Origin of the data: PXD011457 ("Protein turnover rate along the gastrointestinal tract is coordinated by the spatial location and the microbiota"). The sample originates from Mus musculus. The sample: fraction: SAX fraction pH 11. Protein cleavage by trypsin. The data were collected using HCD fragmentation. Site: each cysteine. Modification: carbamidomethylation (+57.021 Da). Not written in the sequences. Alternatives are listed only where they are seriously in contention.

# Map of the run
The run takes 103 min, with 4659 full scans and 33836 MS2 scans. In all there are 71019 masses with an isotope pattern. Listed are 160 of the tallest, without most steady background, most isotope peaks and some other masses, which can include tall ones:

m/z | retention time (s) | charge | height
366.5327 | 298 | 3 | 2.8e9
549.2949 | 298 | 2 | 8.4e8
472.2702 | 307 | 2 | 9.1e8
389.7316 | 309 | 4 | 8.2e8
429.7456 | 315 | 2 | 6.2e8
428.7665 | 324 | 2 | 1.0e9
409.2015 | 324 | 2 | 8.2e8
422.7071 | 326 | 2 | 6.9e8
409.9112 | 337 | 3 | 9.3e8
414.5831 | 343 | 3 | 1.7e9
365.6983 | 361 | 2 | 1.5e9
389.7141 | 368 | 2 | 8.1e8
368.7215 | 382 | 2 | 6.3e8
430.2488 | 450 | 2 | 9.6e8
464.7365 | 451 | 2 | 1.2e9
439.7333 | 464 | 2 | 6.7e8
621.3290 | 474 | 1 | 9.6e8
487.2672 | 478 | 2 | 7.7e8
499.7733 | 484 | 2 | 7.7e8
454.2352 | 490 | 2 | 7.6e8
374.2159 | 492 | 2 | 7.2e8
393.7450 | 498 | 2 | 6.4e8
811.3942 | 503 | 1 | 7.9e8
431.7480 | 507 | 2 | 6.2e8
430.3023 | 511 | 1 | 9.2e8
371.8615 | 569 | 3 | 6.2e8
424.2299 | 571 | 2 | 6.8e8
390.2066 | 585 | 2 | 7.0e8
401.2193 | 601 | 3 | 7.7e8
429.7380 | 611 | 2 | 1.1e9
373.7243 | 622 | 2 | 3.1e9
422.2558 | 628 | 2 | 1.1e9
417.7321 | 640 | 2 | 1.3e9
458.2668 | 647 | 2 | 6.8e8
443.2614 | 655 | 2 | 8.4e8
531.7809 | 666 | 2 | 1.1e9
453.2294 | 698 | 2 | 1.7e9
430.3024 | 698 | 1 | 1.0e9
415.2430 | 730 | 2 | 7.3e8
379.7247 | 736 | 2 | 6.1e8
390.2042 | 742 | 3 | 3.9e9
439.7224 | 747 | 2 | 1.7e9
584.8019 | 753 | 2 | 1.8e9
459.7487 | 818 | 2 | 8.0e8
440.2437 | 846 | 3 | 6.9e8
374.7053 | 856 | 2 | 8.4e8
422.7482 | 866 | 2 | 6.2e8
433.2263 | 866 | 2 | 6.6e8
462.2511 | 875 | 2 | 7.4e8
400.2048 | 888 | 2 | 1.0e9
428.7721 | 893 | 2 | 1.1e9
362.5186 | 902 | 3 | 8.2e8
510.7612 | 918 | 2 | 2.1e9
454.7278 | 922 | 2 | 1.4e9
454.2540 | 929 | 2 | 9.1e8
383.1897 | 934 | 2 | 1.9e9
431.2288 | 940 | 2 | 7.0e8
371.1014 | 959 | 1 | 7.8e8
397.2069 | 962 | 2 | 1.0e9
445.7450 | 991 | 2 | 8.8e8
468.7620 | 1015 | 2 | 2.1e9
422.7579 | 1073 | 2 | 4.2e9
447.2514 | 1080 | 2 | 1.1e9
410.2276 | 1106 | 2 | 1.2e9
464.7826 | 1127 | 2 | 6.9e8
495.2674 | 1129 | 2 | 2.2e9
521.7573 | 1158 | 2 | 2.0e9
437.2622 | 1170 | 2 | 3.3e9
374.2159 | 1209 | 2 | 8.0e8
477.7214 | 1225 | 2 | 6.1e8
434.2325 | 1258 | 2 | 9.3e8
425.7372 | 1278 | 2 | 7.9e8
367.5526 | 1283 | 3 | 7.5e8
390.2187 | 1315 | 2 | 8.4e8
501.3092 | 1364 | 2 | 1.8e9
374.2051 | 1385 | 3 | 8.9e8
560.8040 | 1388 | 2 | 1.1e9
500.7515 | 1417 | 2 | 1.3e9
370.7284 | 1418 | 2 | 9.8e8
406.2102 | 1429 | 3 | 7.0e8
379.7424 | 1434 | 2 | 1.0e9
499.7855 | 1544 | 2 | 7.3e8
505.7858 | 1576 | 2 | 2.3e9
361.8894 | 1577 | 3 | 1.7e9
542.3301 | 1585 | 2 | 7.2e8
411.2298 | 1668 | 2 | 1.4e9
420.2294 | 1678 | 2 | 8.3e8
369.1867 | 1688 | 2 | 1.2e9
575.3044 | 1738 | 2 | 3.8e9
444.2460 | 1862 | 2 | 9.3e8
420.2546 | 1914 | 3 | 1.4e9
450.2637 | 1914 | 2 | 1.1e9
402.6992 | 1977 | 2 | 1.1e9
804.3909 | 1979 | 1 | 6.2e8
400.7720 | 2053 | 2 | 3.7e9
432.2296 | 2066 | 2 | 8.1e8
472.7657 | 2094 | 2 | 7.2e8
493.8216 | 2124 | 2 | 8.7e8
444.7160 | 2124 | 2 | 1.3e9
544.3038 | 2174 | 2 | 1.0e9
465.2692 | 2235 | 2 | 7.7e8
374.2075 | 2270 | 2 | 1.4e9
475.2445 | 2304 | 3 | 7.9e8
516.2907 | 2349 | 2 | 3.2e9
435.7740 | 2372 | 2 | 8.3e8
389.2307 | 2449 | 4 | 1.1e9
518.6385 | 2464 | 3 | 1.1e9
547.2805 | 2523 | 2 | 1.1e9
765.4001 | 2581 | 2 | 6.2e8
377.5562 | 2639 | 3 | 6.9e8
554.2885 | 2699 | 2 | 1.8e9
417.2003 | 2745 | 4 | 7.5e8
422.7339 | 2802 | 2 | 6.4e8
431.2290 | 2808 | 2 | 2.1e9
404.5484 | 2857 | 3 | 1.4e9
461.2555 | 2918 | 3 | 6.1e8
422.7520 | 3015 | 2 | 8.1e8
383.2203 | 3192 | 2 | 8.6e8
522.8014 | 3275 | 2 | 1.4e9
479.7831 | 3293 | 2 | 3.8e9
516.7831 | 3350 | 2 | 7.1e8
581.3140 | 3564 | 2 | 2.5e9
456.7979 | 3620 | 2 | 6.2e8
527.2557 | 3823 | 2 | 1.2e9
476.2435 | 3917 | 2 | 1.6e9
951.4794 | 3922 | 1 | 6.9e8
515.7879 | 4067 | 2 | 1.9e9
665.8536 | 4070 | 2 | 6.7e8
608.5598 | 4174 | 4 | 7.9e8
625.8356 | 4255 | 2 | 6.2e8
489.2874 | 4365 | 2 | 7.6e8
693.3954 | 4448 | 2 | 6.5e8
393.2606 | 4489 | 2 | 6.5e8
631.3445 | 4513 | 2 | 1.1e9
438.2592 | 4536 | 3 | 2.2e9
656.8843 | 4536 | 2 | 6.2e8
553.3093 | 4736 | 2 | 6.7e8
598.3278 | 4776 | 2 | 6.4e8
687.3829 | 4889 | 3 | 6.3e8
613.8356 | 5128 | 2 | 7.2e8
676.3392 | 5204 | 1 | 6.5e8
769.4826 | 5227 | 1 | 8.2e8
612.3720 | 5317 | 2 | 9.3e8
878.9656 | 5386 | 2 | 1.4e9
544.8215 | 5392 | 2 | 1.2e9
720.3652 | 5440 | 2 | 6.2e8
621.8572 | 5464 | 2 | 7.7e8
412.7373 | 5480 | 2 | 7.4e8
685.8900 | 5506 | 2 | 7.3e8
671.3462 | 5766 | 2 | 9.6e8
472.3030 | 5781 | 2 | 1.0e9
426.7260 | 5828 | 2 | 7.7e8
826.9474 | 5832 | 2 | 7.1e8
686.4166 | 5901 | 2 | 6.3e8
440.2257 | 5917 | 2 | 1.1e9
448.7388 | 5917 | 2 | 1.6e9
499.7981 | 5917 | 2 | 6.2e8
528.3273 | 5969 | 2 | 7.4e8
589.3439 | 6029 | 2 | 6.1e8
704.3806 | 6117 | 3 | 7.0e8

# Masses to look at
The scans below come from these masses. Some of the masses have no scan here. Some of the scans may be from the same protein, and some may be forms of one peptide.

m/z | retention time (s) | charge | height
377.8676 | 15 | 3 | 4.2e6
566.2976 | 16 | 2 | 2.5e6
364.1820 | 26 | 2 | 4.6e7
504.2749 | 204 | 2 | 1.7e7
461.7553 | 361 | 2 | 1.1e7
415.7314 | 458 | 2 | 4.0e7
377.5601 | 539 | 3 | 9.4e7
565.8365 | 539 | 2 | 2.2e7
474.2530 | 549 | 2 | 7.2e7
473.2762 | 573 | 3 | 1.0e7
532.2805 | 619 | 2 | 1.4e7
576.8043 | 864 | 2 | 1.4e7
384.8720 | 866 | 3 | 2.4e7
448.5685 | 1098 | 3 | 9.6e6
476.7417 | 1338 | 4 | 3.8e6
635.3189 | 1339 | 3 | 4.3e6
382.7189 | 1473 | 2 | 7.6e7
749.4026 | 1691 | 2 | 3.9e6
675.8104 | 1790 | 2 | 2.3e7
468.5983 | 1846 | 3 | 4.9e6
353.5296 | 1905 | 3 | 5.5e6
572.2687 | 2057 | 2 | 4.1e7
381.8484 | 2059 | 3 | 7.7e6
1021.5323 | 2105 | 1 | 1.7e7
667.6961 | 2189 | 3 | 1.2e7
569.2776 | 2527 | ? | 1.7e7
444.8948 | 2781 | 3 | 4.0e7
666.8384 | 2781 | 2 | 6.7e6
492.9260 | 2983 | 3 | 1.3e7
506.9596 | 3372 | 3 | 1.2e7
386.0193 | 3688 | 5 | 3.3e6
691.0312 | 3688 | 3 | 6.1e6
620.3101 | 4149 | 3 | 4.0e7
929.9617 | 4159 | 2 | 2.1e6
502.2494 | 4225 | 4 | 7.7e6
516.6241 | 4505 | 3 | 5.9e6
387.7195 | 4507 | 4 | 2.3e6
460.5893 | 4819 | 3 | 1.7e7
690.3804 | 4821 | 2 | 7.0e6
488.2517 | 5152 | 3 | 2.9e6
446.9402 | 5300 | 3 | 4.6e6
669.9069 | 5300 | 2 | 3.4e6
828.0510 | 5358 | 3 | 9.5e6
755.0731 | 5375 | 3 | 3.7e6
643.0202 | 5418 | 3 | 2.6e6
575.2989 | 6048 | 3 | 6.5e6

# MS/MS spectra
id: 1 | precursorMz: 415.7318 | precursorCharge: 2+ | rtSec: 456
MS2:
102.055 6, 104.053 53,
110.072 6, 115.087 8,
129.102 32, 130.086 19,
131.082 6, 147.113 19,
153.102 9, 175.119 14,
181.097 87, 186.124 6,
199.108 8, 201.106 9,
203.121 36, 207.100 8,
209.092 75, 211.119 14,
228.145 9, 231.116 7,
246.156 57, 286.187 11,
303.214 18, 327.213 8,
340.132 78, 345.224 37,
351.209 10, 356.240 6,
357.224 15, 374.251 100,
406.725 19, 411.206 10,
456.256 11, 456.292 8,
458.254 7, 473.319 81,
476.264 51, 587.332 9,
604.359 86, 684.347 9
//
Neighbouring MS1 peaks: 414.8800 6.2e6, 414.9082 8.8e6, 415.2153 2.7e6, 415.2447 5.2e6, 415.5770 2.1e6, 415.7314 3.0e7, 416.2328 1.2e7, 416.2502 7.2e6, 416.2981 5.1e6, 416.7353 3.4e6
Peaks accounted for:
102.055  a1
104.053  M immonium
129.102  y1-H2O
130.086  y1-NH3
147.113  y1
199.108  a2
203.121  MV-CO internal
209.092  b2-H2O
228.145  AR internal
231.116  MV internal
286.187  y2-NH3
303.214  y2
327.213  VAR internal
340.132  b3-H2O
351.209  y6 2+
356.240  y3-H2O
357.224  y3-NH3
374.251  y3
406.725  precursor-H2O 2+
456.292  y4-NH3
458.254  MVAR internal
473.319  y4
587.332  y5-NH3
604.359  y5
684.347  b6
Leading candidate: EPMVARK
How sure: very strong
From: Spectrin alpha chain, non-erythrocytic 1 (Sptan1, P16546)

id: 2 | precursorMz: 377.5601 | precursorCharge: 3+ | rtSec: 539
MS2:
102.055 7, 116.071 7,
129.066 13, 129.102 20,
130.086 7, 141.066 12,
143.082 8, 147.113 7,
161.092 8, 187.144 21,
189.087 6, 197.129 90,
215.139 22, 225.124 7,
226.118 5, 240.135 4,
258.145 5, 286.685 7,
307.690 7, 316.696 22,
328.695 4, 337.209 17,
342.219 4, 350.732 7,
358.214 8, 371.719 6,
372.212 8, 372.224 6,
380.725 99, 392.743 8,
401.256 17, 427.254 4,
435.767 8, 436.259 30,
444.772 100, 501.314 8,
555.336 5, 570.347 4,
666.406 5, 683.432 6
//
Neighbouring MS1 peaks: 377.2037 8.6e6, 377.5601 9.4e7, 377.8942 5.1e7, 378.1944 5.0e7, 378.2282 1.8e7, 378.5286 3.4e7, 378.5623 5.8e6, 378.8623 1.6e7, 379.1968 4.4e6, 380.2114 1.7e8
Peaks accounted for:
102.055  a1
129.102  y1-H2O
130.086  y1-NH3
147.113  y1
215.139  a2
225.124  b2-H2O
258.145  y2-NH3
342.219  y5-NH3 2+
350.732  y5 2+
392.743  y6-NH3 2+
401.256  y6 2+
435.767  y7-H2O 2+
436.259  y7-NH3 2+
444.772  y7 2+
501.314  y8 2+
570.347  y4-NH3
683.432  y5-NH3
Leading candidate: ELSTLRRQK
How sure: very strong
From: Spectrin alpha chain, non-erythrocytic 1 (Sptan1, P16546)

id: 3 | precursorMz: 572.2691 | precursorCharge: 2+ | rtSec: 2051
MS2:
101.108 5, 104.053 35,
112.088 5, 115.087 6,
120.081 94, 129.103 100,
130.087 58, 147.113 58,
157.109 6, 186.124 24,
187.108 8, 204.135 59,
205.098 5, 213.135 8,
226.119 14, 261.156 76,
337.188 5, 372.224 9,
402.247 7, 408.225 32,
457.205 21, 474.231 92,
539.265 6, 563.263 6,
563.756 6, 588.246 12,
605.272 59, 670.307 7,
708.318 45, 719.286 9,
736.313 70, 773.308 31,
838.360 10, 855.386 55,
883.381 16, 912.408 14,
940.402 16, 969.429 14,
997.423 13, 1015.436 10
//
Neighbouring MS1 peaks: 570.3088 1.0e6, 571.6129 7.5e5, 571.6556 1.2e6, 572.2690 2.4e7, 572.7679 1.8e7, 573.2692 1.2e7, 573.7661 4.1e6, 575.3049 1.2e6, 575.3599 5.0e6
Peaks accounted for:
101.108  K immonium
104.053  M immonium
112.088  R-NH3 immonium
120.081  F immonium
129.103  y1-H2O
130.087  y1-NH3
147.113  y1
186.124  y2-H2O
187.108  y2-NH3
204.135  y2
205.098  FG internal
261.156  y3
408.225  y4
457.205  b4-NH3
474.231  b4
539.265  y5
563.263  precursor-H2O 2+
563.756  precursor-NH3 2+
588.246  b5-NH3
605.272  b5
670.307  y6
708.318  a6
719.286  b6-NH3
736.313  b6
855.386  a7
883.381  b7
912.408  a8
940.402  b8
969.429  a9
997.423  b9
Leading candidate: RTTDMMFGGK
How sure: very strong
From: Putative adenosylhomocysteinase 3 (Ahcyl2, Q68FL4)

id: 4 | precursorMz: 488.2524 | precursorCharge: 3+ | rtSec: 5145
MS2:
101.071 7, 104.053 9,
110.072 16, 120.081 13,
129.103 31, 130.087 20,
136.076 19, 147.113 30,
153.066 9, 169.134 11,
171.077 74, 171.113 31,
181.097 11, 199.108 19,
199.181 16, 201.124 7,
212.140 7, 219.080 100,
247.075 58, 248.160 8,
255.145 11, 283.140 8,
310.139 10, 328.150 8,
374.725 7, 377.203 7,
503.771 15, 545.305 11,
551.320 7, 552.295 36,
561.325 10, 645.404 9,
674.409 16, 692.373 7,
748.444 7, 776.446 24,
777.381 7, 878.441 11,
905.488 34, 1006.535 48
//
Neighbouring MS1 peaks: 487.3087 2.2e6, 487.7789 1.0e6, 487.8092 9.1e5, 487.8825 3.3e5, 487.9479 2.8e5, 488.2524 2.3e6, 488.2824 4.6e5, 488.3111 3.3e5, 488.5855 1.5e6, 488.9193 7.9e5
Peaks accounted for:
101.071  Q immonium
104.053  M immonium
129.103  y1-H2O
130.087  y1-NH3
147.113  y1
171.113  PT-CO internal
181.097  PT-H2O internal
199.108  PT internal
219.080  a2
247.075  b2
248.160  y2
310.139  PTE-H2O internal
328.150  PTE internal
503.771  y8 2+
552.295  y9 2+
645.404  y5
776.446  y6
905.488  y7
1006.535  y8
Leading candidate: DMIPTEMQRLTK
How sure: very strong
From: Rho guanine nucleotide exchange factor 1 (Arhgef1, Q61210)

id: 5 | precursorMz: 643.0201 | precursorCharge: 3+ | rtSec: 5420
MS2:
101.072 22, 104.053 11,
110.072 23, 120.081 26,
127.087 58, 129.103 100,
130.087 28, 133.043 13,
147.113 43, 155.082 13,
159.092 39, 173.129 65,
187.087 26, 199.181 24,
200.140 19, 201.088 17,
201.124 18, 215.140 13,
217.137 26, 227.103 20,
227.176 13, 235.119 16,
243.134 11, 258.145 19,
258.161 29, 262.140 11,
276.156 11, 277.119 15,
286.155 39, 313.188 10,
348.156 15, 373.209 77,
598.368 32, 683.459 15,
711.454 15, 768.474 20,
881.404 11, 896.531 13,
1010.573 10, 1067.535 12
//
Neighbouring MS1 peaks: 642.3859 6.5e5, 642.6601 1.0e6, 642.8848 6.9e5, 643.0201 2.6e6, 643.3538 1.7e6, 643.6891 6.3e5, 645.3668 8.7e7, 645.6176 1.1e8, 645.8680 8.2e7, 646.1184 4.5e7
Peaks accounted for:
101.072  Q immonium
127.087  b2-NH3 2+
129.103  y1-H2O
130.087  y1-NH3
133.043  C(cam) immonium
147.113  y1
258.145  y2-H2O
276.156  y2
373.209  y3
598.368  b5
683.459  a6
711.454  b6
768.474  b7
896.531  b8
1010.573  b9
Leading candidate: LRTLNLGQNCIASLPEK
How sure: very strong
From: Volume-regulated anion channel subunit LRRC8D (Lrrc8d, Q8BGR2)

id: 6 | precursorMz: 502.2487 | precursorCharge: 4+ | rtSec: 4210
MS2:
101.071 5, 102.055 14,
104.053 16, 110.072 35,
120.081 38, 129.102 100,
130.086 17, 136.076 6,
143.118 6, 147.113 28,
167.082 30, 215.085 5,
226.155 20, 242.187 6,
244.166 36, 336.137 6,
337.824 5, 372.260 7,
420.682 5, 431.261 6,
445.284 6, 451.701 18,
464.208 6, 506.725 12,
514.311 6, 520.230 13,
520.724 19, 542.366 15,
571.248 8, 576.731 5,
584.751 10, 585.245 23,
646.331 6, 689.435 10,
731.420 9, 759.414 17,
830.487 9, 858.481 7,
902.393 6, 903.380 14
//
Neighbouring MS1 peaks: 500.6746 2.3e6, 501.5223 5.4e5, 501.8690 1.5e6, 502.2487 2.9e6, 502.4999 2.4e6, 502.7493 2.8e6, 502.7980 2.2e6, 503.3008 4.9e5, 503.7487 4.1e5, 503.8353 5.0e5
Peaks accounted for:
101.071  a1
102.055  E immonium
104.053  M immonium
110.072  H immonium
120.081  F immonium
129.102  y1-H2O
130.086  y1-NH3
147.113  y1
226.155  y2-H2O
242.187  LK internal
244.166  y2
336.137  MFG internal
372.260  y3
451.701  b7-H2O 2+
520.230  b8-H2O 2+
520.724  b8-NH3 2+
542.366  y5
584.751  b9-H2O 2+
585.245  b9-NH3 2+
689.435  y6
902.393  b7-H2O
903.380  b7-NH3
Leading candidate: QMNQRFDHEMFGLKPK
How sure: strong
From: Flavin-containing monooxygenase 5 (Fmo5, P97872)

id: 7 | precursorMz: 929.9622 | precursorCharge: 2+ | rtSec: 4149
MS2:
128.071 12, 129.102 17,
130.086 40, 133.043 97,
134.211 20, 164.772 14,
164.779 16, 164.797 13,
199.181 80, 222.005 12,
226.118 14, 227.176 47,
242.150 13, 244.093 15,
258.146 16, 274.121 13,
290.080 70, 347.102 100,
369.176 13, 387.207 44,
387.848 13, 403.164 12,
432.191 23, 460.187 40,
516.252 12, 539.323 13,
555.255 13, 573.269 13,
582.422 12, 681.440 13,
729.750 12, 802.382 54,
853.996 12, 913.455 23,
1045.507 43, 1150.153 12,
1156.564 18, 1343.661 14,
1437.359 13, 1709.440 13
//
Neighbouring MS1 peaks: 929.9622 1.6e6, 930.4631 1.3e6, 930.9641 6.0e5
Peaks accounted for:
129.102  y1-H2O
130.086  y1-NH3
133.043  C(cam) immonium
199.181  a2
227.176  b2
258.146  y2-H2O
347.102  CEG internal
387.207  b3
403.164  LCE internal
460.187  LCEG internal
516.252  b4
555.255  b5-H2O
573.269  b5
913.455  y7-NH3
1045.507  y8
1343.661  y11
Leading candidate: LLCEGLQDPQCRLEK
How sure: strong
From: Ribonuclease inhibitor (Rnh1, Q91VI7)

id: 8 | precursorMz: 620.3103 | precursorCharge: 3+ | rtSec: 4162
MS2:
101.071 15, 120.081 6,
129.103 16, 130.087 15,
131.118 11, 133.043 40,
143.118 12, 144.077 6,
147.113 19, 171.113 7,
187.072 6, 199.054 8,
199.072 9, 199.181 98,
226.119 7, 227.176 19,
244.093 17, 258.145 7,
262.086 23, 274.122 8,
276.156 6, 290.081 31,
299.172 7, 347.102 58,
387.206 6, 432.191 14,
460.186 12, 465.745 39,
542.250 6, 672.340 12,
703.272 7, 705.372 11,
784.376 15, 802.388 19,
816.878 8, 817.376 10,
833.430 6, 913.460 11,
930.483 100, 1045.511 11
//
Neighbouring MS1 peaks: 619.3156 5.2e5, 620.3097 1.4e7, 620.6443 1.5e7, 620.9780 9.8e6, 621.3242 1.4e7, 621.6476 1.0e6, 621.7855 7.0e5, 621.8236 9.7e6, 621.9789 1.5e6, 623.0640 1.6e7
The same neutral mass as scan 7, in a different charge state and at about the same time. Recurring here: that scan's b2, b3 and y8.
Peaks accounted for:
101.071  Q immonium
129.103  y1-H2O
130.087  y1-NH3
133.043  C(cam) immonium
143.118  GL-CO internal
147.113  y1
171.113  GL internal
187.072  EG internal
199.181  a2
226.119  PQ internal
227.176  b2
244.093  QD internal
258.145  y2-H2O
262.086  CE-CO internal
274.122  LC internal
276.156  y2
290.081  CE internal
299.172  GLQ internal
347.102  CEG internal
387.206  b3
460.186  LCEG internal
465.745  y7 2+
542.250  PQCR internal
672.340  y11 2+
705.372  y5
784.376  PQCRLE internal
816.878  y13 2+
817.376  y13 2+ M+1
833.430  y6
913.460  y7-NH3
930.483  y7
1045.511  y8
Leading candidate: LLCEGLQDPQCRLEK
How sure: very strong
From: Ribonuclease inhibitor (Rnh1, Q91VI7)

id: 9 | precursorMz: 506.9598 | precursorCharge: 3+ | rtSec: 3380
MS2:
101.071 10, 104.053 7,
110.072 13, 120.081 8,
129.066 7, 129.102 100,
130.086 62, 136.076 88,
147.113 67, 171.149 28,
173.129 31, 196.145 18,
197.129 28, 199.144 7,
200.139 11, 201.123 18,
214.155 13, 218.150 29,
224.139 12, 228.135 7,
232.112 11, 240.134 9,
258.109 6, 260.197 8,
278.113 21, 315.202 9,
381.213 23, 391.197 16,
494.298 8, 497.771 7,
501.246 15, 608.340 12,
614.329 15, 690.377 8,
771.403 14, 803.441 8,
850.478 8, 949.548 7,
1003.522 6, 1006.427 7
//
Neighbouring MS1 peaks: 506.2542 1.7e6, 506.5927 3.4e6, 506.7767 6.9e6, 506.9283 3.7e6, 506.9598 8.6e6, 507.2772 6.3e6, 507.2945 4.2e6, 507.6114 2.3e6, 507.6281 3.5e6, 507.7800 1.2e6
Peaks accounted for:
101.071  Q immonium
120.081  b2-H2O 2+
129.102  y1-H2O
130.086  y1-NH3
136.076  Y immonium
147.113  y1
240.134  b2-NH3
260.197  y2
381.213  y6-H2O 2+
850.478  y7
949.548  y8
Leading candidate: KQEALVARYEALK
How sure: strong
From: Spectrin alpha chain, non-erythrocytic 1 (Sptan1, P16546)

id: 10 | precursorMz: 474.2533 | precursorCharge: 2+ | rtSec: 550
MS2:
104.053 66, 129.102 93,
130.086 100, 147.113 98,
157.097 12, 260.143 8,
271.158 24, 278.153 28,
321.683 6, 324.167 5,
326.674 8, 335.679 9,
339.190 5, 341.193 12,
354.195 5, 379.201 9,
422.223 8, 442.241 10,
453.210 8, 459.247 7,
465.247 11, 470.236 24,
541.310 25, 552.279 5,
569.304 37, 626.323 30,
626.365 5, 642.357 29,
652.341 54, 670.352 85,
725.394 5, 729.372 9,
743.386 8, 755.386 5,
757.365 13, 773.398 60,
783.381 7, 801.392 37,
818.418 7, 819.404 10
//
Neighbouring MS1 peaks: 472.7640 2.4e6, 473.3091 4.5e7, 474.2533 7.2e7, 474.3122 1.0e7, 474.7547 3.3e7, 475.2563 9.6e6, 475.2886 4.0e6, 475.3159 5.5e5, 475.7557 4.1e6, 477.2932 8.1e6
Peaks accounted for:
104.053  M immonium
129.102  y1-H2O
130.086  y1-NH3
147.113  y1
157.097  a2
260.143  y2-H2O
278.153  y2
324.167  b3-NH3
326.674  b6-H2O 2+
335.679  b6 2+
341.193  b3
379.201  y3
422.223  y7-NH3 2+
442.241  a4
453.210  b4-NH3
465.247  precursor-H2O 2+
470.236  b4
541.310  a5
552.279  b5-NH3
569.304  b5
642.357  a6
652.341  b6-H2O
670.352  b6
773.398  a7
783.381  b7-H2O
801.392  b7
Leading candidate: SPREVTMK
How sure: very strong
From: Spectrin alpha chain, non-erythrocytic 1 (Sptan1, P16546)

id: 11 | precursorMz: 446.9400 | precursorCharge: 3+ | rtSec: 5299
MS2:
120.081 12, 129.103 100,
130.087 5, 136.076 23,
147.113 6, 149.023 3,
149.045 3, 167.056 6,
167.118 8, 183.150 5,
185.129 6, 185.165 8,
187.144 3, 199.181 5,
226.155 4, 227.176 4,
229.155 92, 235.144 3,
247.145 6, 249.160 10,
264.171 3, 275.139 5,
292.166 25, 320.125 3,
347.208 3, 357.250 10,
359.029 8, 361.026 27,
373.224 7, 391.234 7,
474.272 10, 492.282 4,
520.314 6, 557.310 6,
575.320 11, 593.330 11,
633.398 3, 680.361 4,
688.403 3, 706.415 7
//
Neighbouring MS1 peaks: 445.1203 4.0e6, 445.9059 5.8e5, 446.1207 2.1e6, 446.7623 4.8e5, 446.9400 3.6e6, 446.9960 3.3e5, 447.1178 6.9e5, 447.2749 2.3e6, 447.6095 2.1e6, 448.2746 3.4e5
Peaks accounted for:
136.076  Y immonium
199.181  LL-CO internal
226.155  KP internal
227.176  LL internal
229.155  y2
264.171  a2
275.139  b2-NH3
292.166  b2
357.250  y3
373.224  b3-H2O
391.234  b3
474.272  b4-H2O
492.282  b4
520.314  y4
575.320  b5-H2O
593.330  b5
633.398  y5
688.403  b6-H2O
706.415  b6
Leading candidate: KYVTTLLYKPI
How sure: very strong
From: 5'-AMP-activated protein kinase subunit beta-1 (Prkab1, Q9R078) (or a close relative)

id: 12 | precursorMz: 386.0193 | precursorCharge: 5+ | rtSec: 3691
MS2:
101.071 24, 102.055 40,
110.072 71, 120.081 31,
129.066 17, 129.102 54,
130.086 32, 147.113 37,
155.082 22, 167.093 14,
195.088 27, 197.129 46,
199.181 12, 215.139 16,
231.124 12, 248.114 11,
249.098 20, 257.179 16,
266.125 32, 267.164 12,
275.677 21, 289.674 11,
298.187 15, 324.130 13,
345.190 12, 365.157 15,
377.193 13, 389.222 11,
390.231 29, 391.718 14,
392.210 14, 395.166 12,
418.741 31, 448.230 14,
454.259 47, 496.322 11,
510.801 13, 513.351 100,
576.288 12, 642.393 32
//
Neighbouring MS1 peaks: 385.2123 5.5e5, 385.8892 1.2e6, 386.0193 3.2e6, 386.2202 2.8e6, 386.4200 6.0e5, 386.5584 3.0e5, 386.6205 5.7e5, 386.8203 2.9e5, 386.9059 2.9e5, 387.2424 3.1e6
Peaks accounted for:
101.071  Q immonium
102.055  E immonium
110.072  H immonium
129.066  AG internal
129.102  y1-H2O
130.086  y1-NH3
147.113  y1
167.093  GH-CO internal
195.088  GH internal
257.179  y4 2+
266.125  HQ internal
289.674  b5 2+
324.130  GHE internal
345.190  b6-NH3 2+
377.193  b3-NH3
389.222  b7 2+
390.231  y6 2+
395.166  AGHE internal
418.741  y7 2+
448.230  b4-NH3
454.259  y8 2+
496.322  y4-NH3
510.801  y9 2+
513.351  y4
642.393  y5
Leading candidate: KHQALQAEIAGHEPRIK
How sure: very strong
From: Spectrin alpha chain, non-erythrocytic 1 (Sptan1, P16546)

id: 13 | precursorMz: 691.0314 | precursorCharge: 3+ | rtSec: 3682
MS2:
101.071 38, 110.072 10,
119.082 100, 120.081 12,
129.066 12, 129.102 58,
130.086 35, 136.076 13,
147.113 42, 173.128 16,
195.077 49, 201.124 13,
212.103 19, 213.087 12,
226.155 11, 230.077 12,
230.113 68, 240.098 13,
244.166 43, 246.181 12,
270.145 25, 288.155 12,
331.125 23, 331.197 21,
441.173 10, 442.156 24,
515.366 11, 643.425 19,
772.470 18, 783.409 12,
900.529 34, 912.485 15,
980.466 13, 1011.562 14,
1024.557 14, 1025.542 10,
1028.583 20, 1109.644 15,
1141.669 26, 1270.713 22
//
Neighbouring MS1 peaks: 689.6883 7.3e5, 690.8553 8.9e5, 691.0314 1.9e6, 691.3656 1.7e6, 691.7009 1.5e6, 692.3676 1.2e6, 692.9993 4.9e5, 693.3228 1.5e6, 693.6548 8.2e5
Peaks accounted for:
101.071  Q immonium
129.102  y1-H2O
130.086  y1-NH3
147.113  y1
212.103  b2-H2O
213.087  b2-NH3
230.113  b2
246.181  y2
331.125  TND internal
515.366  y4
643.425  y5
772.470  y6
900.529  y7
912.485  y15-H2O 2+
1011.562  y8-NH3
1028.583  y8
1141.669  y9
1270.713  y10
Leading candidate: TQQTNDIELQQEQRIVK
How sure: very strong
From: Beta-mannosidase (Manba, Q8K2I4)

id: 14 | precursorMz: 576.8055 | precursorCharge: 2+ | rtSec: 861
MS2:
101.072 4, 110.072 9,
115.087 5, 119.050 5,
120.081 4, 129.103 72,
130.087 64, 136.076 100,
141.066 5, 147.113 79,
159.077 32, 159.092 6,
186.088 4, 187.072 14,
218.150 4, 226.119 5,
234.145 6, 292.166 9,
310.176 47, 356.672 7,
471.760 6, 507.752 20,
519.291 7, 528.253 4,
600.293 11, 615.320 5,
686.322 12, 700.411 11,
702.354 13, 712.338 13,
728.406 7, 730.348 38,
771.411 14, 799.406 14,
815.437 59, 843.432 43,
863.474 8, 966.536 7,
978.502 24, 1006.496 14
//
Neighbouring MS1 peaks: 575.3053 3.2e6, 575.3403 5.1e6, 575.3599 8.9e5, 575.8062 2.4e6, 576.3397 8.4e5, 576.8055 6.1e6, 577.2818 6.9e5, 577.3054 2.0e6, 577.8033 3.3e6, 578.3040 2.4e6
Peaks accounted for:
101.072  Q immonium
129.103  y1-H2O
130.087  y1-NH3
136.076  Y immonium
147.113  y1
159.077  a2
186.088  GQ internal
187.072  b2
292.166  y2-H2O
310.176  y2
356.672  b7-H2O 2+
519.291  y9 2+
528.253  b5
702.354  a7
712.338  b7-H2O
730.348  b7
815.437  a8
843.432  b8
966.536  y8
978.502  a9
1006.496  b9
Leading candidate: DAGQRTTIYK
How sure: very strong
From: Proliferation-associated protein 2G4 (Pa2g4, P50580)

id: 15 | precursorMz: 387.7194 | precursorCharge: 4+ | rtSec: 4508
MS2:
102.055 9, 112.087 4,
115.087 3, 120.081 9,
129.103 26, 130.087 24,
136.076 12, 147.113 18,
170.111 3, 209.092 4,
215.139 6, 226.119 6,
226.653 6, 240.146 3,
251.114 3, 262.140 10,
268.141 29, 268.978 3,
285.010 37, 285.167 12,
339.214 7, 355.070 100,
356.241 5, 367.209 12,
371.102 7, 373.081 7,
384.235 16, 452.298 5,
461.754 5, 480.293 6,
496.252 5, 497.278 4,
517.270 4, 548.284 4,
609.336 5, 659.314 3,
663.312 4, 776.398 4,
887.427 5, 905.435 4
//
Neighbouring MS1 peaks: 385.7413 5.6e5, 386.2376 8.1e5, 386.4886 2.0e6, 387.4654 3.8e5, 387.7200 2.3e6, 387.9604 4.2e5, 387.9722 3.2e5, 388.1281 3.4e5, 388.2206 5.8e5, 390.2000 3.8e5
Peaks accounted for:
102.055  E immonium
112.087  R-NH3 immonium
129.103  y1-H2O
130.087  y1-NH3
136.076  Y immonium
147.113  y1
262.140  y2
268.141  b2-NH3
285.167  b2
356.241  a3
367.209  b3-NH3
384.235  b3
461.754  y7 2+
480.293  b4-NH3
497.278  b8-NH3 2+
517.270  y8-H2O 2+
548.284  LDRY internal
609.336  b5-NH3
Leading candidate: QRVIELDRYLDK
How sure: strong
From: Ectonucleotide pyrophosphatase/phosphodiesterase family member 5 (Enpp5, Q9EQG7)

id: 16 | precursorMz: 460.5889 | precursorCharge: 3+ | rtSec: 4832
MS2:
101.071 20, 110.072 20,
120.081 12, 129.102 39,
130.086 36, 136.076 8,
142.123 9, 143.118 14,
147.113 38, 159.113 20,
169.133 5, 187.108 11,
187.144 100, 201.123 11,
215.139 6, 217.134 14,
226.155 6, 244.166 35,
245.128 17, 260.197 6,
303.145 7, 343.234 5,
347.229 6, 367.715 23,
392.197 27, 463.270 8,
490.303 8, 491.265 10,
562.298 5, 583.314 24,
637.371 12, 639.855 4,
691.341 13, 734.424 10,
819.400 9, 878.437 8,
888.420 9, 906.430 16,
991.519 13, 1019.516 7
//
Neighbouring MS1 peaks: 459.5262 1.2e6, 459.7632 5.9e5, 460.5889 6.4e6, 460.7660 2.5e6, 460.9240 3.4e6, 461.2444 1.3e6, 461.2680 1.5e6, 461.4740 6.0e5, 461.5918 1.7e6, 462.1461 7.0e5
Peaks accounted for:
101.071  Q immonium
129.102  y1-H2O
130.086  y1-NH3
136.076  Y immonium
147.113  y1
187.144  a2
215.139  b2
260.197  y2
347.229  y3
562.298  IYRE internal
583.314  y9 2+
639.855  y10 2+
Leading candidate: TIYRELEQSIK
How sure: very strong
From: Protein kinase C and casein kinase substrate in neurons protein 2 (Pacsin2, Q9WVE8)

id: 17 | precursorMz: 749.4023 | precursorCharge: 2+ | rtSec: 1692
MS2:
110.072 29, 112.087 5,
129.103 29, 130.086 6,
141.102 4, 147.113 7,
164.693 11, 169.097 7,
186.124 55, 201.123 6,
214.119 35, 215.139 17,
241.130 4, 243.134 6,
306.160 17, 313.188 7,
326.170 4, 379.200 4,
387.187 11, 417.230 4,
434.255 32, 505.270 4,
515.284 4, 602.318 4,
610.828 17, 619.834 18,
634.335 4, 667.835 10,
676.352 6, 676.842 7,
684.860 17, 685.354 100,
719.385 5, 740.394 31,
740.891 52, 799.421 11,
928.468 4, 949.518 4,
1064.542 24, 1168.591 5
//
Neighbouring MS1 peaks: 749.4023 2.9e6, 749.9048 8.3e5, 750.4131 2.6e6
Peaks accounted for:
110.072  H immonium
112.087  R-NH3 immonium
129.103  y1-H2O
130.086  y1-NH3
147.113  y1
186.124  a2
201.123  VT internal
214.119  b2
313.188  b3
417.230  y3-NH3
434.255  y3
602.318  b10-NH3 2+
610.828  b10 2+
634.335  y10-NH3 2+
667.835  b11-NH3 2+
676.352  b11 2+
740.394  precursor-H2O 2+
740.891  precursor-NH3 2+
799.421  y6
928.468  y7
949.518  b8
1064.542  b9
1168.591  y9-NH3
Leading candidate: NVVTREHLDRMK
How sure: very strong
From: Putative adenosylhomocysteinase 3 (Ahcyl2, Q68FL4) (or a close relative)

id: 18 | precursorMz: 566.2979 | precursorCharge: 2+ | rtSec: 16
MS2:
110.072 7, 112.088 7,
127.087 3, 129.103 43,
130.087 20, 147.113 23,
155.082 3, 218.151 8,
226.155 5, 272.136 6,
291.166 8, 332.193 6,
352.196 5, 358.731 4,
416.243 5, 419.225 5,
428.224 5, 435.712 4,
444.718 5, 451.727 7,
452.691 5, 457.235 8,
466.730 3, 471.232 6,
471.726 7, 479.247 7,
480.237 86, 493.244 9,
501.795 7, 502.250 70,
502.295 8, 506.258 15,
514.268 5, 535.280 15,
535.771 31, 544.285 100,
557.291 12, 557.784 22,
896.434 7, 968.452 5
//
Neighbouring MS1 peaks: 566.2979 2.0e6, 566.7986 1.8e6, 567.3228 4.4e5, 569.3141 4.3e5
Peaks accounted for:
112.088  R-NH3 immonium
129.103  y1-H2O
130.087  y1-NH3
147.113  y1
218.151  y2
332.193  y4
419.225  y5
493.244  b10 2+
506.258  y6
557.291  precursor-H2O 2+
557.784  precursor-NH3 2+
896.434  b9-H2O
968.452  b10-NH3
Leading candidate: TPRRDSSGGAK
How sure: very strong
From: 5'-AMP-activated protein kinase subunit beta-1 (Prkab1, Q9R078)

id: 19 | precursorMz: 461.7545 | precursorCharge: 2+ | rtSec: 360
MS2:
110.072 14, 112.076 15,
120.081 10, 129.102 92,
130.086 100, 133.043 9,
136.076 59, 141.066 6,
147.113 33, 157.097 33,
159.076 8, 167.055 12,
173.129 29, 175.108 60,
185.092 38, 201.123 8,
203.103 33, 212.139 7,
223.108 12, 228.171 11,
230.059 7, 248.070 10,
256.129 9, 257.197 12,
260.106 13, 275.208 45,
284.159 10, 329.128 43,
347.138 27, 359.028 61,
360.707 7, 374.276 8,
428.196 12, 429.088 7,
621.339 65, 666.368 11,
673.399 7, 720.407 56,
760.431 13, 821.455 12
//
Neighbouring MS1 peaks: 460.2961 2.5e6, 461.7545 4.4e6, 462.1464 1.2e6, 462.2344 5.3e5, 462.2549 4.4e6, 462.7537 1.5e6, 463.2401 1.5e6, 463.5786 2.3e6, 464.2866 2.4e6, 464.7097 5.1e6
Peaks accounted for:
129.102  y1-H2O
130.086  y1-NH3
133.043  C(cam) immonium
147.113  y1
173.129  TV-CO internal
175.108  a2
185.092  b2-H2O
201.123  TV internal
203.103  b2
228.171  VK internal
230.059  CS-H2O internal
248.070  CS internal
257.197  y2-H2O
260.106  VC internal
275.208  y2
284.159  b3-H2O
329.128  VCS-H2O internal
347.138  VCS internal
360.707  y6 2+
374.276  y3
621.339  y5
720.407  y6
821.455  y7
Leading candidate: TTVCSVKK
How sure: very strong
From: Flavin-containing monooxygenase 5 (Fmo5, P97872)

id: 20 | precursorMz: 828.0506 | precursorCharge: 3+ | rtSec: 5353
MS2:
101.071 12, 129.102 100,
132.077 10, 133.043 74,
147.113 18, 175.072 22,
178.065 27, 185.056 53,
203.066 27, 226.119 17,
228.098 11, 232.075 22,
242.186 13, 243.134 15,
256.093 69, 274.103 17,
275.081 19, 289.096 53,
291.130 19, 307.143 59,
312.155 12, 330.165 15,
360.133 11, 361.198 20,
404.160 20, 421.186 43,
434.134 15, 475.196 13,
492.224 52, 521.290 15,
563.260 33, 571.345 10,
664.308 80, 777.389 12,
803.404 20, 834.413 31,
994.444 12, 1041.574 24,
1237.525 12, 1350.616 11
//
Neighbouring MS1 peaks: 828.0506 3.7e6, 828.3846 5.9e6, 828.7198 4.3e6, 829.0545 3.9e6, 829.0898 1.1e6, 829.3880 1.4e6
Peaks accounted for:
101.071  Q immonium
129.102  y1-H2O
133.043  C(cam) immonium
147.113  y1
175.072  a2
185.056  b2-H2O
203.066  b2
232.075  AC internal
242.186  LK internal
243.134  LE internal
256.093  b3-H2O
274.103  b3
275.081  NC internal
289.096  CQ internal
307.143  y2
312.155  LES-H2O internal
330.165  LES internal
360.133  ACQ internal
404.160  y3-NH3
421.186  y3
434.134  b4
475.196  y4-NH3
492.224  y4
563.260  y5
664.308  y6
777.389  y7
834.413  y8
994.444  y9
1237.525  y11
1350.616  y12
Leading candidate: DSACQLESLKLENCGITAANCK
How sure: very strong
From: Ribonuclease inhibitor (Rnh1, Q91VI7)

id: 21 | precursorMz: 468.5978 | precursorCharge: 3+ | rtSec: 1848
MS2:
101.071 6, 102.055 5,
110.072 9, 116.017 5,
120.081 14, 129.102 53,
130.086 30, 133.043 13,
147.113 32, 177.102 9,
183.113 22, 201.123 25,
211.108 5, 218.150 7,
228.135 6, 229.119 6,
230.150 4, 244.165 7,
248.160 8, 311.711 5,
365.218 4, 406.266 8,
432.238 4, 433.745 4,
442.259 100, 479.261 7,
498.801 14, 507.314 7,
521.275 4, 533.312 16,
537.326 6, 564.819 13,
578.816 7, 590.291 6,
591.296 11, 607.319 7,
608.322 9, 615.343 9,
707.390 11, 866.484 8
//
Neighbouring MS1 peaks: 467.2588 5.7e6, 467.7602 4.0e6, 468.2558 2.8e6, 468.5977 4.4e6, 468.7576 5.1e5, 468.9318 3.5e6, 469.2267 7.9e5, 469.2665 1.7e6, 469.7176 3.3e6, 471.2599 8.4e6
Peaks accounted for:
101.071  Q immonium
129.102  y1-H2O
130.086  y1-NH3
133.043  C(cam) immonium
147.113  y1
201.123  DL-CO internal
229.119  DL internal
230.150  y2-H2O
248.160  y2
433.745  b7-NH3 2+
442.259  b7 2+
498.801  b8 2+
521.275  y4
537.326  b4-NH3
578.816  b9 2+
866.484  b7-NH3
Leading candidate: LRRQLTDLCTK
How sure: strong
From: LETM1 domain-containing protein 1 (Letmd1, Q924L1)

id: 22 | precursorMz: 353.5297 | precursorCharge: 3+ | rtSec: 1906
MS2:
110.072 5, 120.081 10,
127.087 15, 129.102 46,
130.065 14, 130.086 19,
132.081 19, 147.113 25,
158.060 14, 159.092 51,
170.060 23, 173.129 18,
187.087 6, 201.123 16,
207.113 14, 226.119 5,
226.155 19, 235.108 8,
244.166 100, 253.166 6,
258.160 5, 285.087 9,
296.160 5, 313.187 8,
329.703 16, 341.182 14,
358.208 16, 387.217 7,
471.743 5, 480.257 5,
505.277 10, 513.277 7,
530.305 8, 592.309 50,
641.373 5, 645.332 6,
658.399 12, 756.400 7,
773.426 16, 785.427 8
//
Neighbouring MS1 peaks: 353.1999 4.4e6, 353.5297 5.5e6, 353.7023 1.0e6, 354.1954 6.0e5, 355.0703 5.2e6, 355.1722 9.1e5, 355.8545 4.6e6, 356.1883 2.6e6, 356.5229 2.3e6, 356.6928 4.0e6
Peaks accounted for:
129.102  y1-H2O
130.086  y1-NH3
147.113  y1
159.092  W immonium
258.160  a2
329.703  y5 2+
387.217  y6 2+
471.743  y7-NH3 2+
480.257  y7 2+
513.277  DLRQ internal
641.373  y5-NH3
658.399  y5
756.400  y6-NH3
773.426  y6
Leading candidate: VWDLRQNK
How sure: very strong
From: U5 small nuclear ribonucleoprotein 40 kDa protein (Snrnp40, Q6PE01)

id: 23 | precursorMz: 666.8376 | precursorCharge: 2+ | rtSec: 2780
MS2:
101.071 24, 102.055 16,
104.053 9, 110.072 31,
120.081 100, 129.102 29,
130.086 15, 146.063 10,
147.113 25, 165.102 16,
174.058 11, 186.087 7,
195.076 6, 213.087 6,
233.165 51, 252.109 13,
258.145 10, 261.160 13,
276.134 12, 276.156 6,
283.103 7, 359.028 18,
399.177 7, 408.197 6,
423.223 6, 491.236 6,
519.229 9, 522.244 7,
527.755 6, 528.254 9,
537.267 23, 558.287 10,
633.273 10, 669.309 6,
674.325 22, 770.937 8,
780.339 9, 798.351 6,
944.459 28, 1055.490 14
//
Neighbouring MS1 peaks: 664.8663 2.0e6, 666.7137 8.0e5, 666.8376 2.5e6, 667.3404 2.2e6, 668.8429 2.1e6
Peaks accounted for:
101.071  Q immonium
102.055  E immonium
110.072  H immonium
120.081  F immonium
129.102  y1-H2O
130.086  y1-NH3
147.113  y1
186.087  QG internal
233.165  a2
252.109  HN internal
258.145  y2-H2O
261.160  b2
276.134  FQ internal
276.156  y2
399.177  HNF internal
408.197  GNVH internal
423.223  y3
527.755  y9-H2O 2+
528.254  y9-NH3 2+
537.267  y4
674.325  y5
944.459  y8
1055.490  y9-NH3
Leading candidate: IFQGNVHNFEK
How sure: very strong
From: U5 small nuclear ribonucleoprotein 40 kDa protein (Snrnp40, Q6PE01)

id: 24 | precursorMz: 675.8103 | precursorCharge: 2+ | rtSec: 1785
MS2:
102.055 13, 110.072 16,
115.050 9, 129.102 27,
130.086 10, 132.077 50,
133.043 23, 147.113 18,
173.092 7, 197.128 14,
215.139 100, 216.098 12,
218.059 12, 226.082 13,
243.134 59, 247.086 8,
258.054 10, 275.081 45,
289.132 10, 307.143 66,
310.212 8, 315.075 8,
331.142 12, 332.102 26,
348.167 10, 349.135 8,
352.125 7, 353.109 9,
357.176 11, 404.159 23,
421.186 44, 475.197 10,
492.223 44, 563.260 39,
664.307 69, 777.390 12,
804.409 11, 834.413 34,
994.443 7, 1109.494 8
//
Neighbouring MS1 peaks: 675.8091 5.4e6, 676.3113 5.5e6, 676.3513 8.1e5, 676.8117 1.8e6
Against scan 20, the neutral mass is about 1131.52 Da lighter. Recurring here: that scan's y2, y3, y4, y5, y6, y7, y8 and y9.
Peaks accounted for:
102.055  E immonium
129.102  y1-H2O
130.086  y1-NH3
133.043  C(cam) immonium
147.113  y1
173.092  TA internal
215.139  a2
218.059  CG internal
243.134  b2
247.086  NC-CO internal
275.081  NC internal
289.132  y2-H2O
307.143  y2
331.142  CGI internal
332.102  NCG internal
357.176  b3
404.159  y3-NH3
421.186  y3
475.197  y4-NH3
492.223  y4
563.260  y5
664.307  y6
777.390  y7
834.413  y8
994.443  y9
Leading candidate: LENCGITAANCK
How sure: very strong
From: Ribonuclease inhibitor (Rnh1, Q91VI7)

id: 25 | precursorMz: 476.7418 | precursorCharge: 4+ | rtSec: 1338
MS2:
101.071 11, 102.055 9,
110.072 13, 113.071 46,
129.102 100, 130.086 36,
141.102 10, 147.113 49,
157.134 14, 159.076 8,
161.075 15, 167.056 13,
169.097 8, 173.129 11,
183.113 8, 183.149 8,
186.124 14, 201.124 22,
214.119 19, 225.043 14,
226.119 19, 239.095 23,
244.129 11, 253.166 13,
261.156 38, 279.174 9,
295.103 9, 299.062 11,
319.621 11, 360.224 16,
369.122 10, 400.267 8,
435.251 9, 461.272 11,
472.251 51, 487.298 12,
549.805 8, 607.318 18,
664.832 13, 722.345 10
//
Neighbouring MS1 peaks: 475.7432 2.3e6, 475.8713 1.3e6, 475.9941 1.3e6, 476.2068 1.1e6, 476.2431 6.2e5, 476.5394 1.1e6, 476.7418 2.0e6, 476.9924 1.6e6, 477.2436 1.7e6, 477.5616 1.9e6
Peaks accounted for:
101.071  Q immonium
129.102  y1-H2O
130.086  y1-NH3
147.113  y1
244.129  y2-NH3
253.166  b2-NH3
261.156  y2
360.224  y3
435.251  b7 2+
461.272  y4
472.251  b4
549.805  b9 2+
607.318  b10 2+
664.832  b11 2+
722.345  b12 2+
Leading candidate: IRSDLQRTQDDDTVNK
How sure: very strong
From: Inositol hexakisphosphate and diphosphoinositol-pentakisphosphate kinase 2 (Ppip5k2, Q6ZQB6)

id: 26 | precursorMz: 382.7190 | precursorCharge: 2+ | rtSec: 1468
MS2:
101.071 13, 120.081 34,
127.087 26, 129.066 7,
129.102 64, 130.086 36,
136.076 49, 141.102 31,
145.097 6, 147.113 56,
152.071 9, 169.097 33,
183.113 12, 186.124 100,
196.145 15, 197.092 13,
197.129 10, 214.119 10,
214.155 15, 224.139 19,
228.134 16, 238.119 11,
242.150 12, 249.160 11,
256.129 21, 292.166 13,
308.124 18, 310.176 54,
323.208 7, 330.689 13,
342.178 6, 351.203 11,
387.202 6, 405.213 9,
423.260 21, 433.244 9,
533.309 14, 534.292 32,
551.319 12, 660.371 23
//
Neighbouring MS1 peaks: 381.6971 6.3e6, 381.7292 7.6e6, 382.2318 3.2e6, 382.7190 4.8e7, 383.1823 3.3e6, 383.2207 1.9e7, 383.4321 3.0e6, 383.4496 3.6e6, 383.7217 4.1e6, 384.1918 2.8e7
Peaks accounted for:
101.071  Q immonium
120.081  F immonium
129.102  y1-H2O
130.086  y1-NH3
147.113  y1
169.097  b2-H2O
186.124  y2-H2O
433.244  b4
Leading candidate: VSFVQGK
How sure: weak
From: Uncharacterized protein (Arhgef12, Q3UY99), if the peptide is right

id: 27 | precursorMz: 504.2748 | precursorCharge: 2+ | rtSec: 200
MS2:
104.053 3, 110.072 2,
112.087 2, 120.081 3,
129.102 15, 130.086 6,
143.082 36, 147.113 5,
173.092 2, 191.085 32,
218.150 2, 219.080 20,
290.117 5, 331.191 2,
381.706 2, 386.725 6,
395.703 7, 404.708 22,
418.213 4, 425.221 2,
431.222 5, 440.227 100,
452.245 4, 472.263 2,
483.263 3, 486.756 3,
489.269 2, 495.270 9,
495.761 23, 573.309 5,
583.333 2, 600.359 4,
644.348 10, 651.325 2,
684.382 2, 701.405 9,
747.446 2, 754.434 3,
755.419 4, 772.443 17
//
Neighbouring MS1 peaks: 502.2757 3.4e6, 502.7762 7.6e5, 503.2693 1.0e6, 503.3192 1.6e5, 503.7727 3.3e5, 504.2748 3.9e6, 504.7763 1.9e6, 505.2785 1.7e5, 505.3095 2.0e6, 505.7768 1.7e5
Peaks accounted for:
104.053  M immonium
112.087  R-NH3 immonium
129.102  y1-H2O
130.086  y1-NH3
147.113  y1
173.092  AT internal
191.085  a2
218.150  y2
219.080  b2
290.117  b3
386.725  y7-NH3 2+
395.703  b7 2+
431.222  b8 2+
452.245  y8-NH3 2+
495.270  precursor-H2O 2+
495.761  precursor-NH3 2+
600.359  y5-NH3
701.405  y6-NH3
772.443  y7-NH3
Leading candidate: SMATSRRAK
How sure: very strong
From: Spectrin alpha chain, non-erythrocytic 1 (Sptan1, P16546)

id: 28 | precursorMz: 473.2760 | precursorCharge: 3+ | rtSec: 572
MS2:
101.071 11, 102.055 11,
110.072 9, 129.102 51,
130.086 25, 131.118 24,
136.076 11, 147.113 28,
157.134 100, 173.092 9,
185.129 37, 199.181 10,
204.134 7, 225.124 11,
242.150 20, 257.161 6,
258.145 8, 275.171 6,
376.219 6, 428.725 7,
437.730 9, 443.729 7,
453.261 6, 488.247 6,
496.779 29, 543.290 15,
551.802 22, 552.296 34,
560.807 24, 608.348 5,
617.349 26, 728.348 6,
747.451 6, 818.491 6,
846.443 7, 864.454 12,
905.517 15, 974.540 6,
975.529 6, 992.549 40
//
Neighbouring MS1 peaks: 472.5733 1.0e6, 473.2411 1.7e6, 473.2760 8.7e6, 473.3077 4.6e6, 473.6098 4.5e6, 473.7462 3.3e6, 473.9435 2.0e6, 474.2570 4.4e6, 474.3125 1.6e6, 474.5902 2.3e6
Peaks accounted for:
101.071  Q immonium
129.102  y1-H2O
130.086  y1-NH3
147.113  y1
157.134  a2
185.129  b2
242.150  LQ internal
257.161  y2-H2O
258.145  y2-NH3
275.171  y2
376.219  y3
453.261  y8 2+
496.779  y9 2+
551.802  y10-H2O 2+
552.296  y10-NH3 2+
560.807  y10 2+
608.348  y11-H2O 2+
617.349  y11 2+
747.451  y6
818.491  y7
905.517  y8
974.540  y9-H2O
975.529  y9-NH3
992.549  y9
Leading candidate: ALLQSSASRKTQK
How sure: very strong
From: Proliferation-associated protein 2G4 (Pa2g4, P50580)

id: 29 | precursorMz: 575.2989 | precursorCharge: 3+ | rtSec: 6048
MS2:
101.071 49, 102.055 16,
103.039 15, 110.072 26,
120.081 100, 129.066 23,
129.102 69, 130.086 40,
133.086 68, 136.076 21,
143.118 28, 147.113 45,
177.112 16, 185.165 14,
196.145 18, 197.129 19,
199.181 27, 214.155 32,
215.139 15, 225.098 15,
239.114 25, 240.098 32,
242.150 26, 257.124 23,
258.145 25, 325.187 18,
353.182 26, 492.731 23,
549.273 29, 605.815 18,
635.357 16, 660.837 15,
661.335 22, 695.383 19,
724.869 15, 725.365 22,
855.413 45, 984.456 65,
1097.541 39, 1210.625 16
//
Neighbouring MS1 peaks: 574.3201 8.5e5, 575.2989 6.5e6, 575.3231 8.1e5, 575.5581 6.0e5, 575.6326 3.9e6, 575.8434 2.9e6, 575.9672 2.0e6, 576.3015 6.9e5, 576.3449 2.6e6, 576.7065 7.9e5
Peaks accounted for:
101.071  Q immonium
102.055  E immonium
120.081  F immonium
129.102  y1-H2O
130.086  y1-NH3
147.113  y1
214.155  IQ-CO internal
242.150  IQ internal
257.124  QQ internal
258.145  b3
492.731  y8 2+
549.273  y9 2+
605.815  y10 2+
660.837  y11-H2O 2+
661.335  y11-NH3 2+
695.383  y6
724.869  y12-H2O 2+
725.365  y12-NH3 2+
855.413  y7
984.456  y8
1097.541  y9
1210.625  y10
Leading candidate: SGIQQIIECFRSGTK
How sure: very strong
From: Zinc finger protein 800 (Znf800, Q0VEE6)

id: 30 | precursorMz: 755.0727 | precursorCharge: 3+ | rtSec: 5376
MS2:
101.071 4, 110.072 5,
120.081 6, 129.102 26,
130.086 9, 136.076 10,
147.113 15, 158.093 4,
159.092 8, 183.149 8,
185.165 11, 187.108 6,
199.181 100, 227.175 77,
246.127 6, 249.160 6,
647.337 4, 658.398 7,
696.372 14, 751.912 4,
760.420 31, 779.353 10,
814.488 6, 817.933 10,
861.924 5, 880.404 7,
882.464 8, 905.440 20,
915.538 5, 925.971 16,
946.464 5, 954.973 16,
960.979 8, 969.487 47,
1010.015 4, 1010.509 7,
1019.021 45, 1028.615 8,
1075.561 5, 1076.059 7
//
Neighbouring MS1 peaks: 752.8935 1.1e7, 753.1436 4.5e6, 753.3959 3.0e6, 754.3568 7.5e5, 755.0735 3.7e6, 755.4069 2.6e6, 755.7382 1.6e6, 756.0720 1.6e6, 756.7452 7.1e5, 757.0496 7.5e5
Peaks accounted for:
101.071  Q immonium
129.102  y1-H2O
130.086  y1-NH3
136.076  Y immonium
147.113  y1
187.108  VS internal
199.181  a2
227.175  b2
658.398  y5
751.912  y13-NH3 2+
760.420  y13 2+
814.488  y7
817.933  y14 2+
915.538  y8
925.971  y16 2+
960.979  y17-NH3 2+
969.487  y17 2+
1010.015  y18-H2O 2+
1010.509  y18-NH3 2+
1019.021  y18 2+
1028.615  y9
1075.561  y19 2+
1076.059  y19 2+ M+1
Leading candidate: LLVSSEDYGRDLTGVQNLRK
How sure: very strong
From: Spectrin alpha chain, non-erythrocytic 1 (Sptan1, P16546)

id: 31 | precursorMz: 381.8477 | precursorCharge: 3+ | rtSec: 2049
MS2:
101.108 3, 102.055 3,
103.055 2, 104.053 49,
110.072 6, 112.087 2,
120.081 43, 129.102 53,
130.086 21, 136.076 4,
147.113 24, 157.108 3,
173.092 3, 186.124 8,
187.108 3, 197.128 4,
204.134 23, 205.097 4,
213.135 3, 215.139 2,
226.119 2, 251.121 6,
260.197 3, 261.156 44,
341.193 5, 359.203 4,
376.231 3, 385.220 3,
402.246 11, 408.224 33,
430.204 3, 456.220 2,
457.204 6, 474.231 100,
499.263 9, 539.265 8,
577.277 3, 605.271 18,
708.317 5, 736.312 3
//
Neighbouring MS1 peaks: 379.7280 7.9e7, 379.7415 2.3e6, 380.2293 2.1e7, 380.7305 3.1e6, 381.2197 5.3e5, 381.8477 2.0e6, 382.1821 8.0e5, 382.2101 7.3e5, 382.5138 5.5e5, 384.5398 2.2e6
Same neutral mass as scan 3, in a different charge state and at about the same time. Recurring here: that scan's b4, b5, b6, y1, y2, y3, y4 and y5.
Peaks accounted for:
101.108  K immonium
104.053  M immonium
112.087  R-NH3 immonium
120.081  F immonium
129.102  y1-H2O
130.086  y1-NH3
147.113  y1
186.124  y2-H2O
187.108  y2-NH3
204.134  y2
205.097  FG internal
261.156  y3
341.193  b3-H2O
359.203  b3
408.224  y4
456.220  b4-H2O
457.204  b4-NH3
474.231  b4
539.265  y5
577.277  a5
605.271  b5
708.317  a6
736.312  b6
Leading candidate: RTTDMMFGGK
How sure: very strong
From: Putative adenosylhomocysteinase 3 (Ahcyl2, Q68FL4)

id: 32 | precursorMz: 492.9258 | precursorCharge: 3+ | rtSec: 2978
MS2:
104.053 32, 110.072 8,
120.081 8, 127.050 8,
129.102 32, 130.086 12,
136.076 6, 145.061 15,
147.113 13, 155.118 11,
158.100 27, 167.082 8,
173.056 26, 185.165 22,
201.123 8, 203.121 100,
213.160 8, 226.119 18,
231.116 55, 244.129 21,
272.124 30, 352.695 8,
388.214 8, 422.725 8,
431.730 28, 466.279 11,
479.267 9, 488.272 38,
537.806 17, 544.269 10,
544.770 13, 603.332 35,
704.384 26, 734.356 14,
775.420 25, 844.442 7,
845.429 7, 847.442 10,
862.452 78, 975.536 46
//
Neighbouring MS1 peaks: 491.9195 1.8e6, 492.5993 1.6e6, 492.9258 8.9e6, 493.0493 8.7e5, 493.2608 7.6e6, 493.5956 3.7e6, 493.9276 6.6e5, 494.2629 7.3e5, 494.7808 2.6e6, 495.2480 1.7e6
Peaks accounted for:
104.053  M immonium
110.072  H immonium
129.102  y1-H2O
130.086  y1-NH3
136.076  Y immonium
145.061  a2
147.113  y1
173.056  b2
185.165  VL-CO internal
201.123  LS internal
203.121  VM-CO internal
213.160  VL internal
231.116  VM internal
244.129  a3
272.124  b3
352.695  y5 2+
388.214  y6 2+
422.725  y7-H2O 2+
431.730  y7 2+
466.279  y3
479.267  y8-H2O 2+
488.272  y8 2+
537.806  y9 2+
603.332  y4
704.384  y5
775.420  y6
844.442  y7-H2O
845.429  y7-NH3
862.452  y7
975.536  y8
Leading candidate: DGVMVLSATHRYK
How sure: very strong
From: 5'-AMP-activated protein kinase subunit beta-1 (Prkab1, Q9R078)

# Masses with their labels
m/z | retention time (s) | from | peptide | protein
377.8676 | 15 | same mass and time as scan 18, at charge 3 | TPRRDSSGGAK | Prkab1
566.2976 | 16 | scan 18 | TPRRDSSGGAK | Prkab1
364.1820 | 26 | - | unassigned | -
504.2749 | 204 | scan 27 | SMATSRRAK | Sptan1
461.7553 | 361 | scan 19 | TTVCSVKK | Fmo5
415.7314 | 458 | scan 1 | EPMVARK | Sptan1
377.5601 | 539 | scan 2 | ELSTLRRQK | Sptan1
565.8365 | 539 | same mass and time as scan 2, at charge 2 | ELSTLRRQK | Sptan1
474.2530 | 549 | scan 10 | SPREVTMK | Sptan1
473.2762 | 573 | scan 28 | ALLQSSASRKTQK | Pa2g4
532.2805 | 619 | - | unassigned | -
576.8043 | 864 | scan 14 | DAGQRTTIYK | Pa2g4
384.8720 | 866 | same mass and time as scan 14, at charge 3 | DAGQRTTIYK | Pa2g4
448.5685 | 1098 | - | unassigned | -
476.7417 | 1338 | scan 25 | IRSDLQRTQDDDTVNK | Ppip5k2
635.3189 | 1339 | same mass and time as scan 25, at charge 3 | IRSDLQRTQDDDTVNK | Ppip5k2
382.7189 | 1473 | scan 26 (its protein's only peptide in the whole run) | VSFVQGK (uncertain) | Arhgef12, if the peptide is right (rests on one peptide)
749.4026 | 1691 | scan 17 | NVVTREHLDRMK | Ahcyl2 (or a close relative)
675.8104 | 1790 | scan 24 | LENCGITAANCK | Rnh1
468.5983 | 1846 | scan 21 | LRRQLTDLCTK | Letmd1
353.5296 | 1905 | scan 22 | VWDLRQNK | Snrnp40
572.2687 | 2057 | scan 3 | RTTDMMFGGK | Ahcyl2
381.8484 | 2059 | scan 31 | RTTDMMFGGK | Ahcyl2
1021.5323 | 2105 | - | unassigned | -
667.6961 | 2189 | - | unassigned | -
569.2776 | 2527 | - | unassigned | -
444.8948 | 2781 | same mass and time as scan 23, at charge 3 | IFQGNVHNFEK | Snrnp40
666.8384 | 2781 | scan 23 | IFQGNVHNFEK | Snrnp40
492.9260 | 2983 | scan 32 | DGVMVLSATHRYK | Prkab1
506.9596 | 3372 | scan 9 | KQEALVARYEALK | Sptan1
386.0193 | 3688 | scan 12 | KHQALQAEIAGHEPRIK | Sptan1
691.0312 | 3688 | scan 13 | TQQTNDIELQQEQRIVK | Manba
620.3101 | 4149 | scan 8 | LLCEGLQDPQCRLEK | Rnh1
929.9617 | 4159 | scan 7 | LLCEGLQDPQCRLEK | Rnh1
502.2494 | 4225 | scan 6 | QMNQRFDHEMFGLKPK | Fmo5
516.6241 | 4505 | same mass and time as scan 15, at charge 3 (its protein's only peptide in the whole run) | QRVIELDRYLDK | Enpp5 (rests on one peptide)
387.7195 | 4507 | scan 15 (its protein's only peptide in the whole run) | QRVIELDRYLDK | Enpp5 (rests on one peptide)
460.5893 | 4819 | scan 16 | TIYRELEQSIK | Pacsin2
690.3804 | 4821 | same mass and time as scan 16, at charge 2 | TIYRELEQSIK | Pacsin2
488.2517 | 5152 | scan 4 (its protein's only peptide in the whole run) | DMIPTEMQRLTK | Arhgef1 (rests on one peptide)
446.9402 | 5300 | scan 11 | KYVTTLLYKPI | Prkab1 (or a close relative)
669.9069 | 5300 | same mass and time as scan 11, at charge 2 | KYVTTLLYKPI | Prkab1 (or a close relative)
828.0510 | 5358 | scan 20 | DSACQLESLKLENCGITAANCK | Rnh1
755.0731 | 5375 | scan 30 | LLVSSEDYGRDLTGVQNLRK | Sptan1
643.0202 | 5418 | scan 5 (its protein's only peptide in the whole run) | LRTLNLGQNCIASLPEK | Lrrc8d (rests on one peptide)
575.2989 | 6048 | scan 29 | SGIQQIIECFRSGTK | Znf800

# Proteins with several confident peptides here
- Scans 1, 2, 9, 10, 12, 27 and 30: 7 peptides of Spectrin alpha chain, non-erythrocytic 1 (Sptan1, P16546). These scans cover residues 31-39, 758-777, 825-841, 982-989, 1751-1759 and 1785-1804 of its 2472 residues.
- Scans 3, 17 and 31: 2 peptides of Putative adenosylhomocysteinase 3 (Ahcyl2, Q68FL4). These scans cover residues 386-395 and 461-472 of its 613 residues. 1 of the peptides could also come from a close relative.
- Scans 6 and 19: 2 peptides of Flavin-containing monooxygenase 5 (Fmo5, P97872). These scans cover residues 109-116 and 260-275 of its 533 residues.
- Scans 7, 8, 20 and 24: 3 peptides of Ribonuclease inhibitor (Rnh1, Q91VI7). These scans cover residues 127-141 and 191-212 of its 456 residues.
- Scans 11, 18 and 32: 3 peptides of 5'-AMP-activated protein kinase subunit beta-1 (Prkab1, Q9R078). These scans cover residues 19-29, 246-258 and 260-270 of its 270 residues. 1 of the peptides could also come from a close relative.
- Scans 14 and 28: 2 peptides of Proliferation-associated protein 2G4 (Pa2g4, P50580). These scans cover residues 239-248 and 356-368 of its 394 residues.
- Scans 22 and 23: 2 peptides of U5 small nuclear ribonucleoprotein 40 kDa protein (Snrnp40, Q6PE01). These scans cover residues 220-227 and 277-287 of its 358 residues.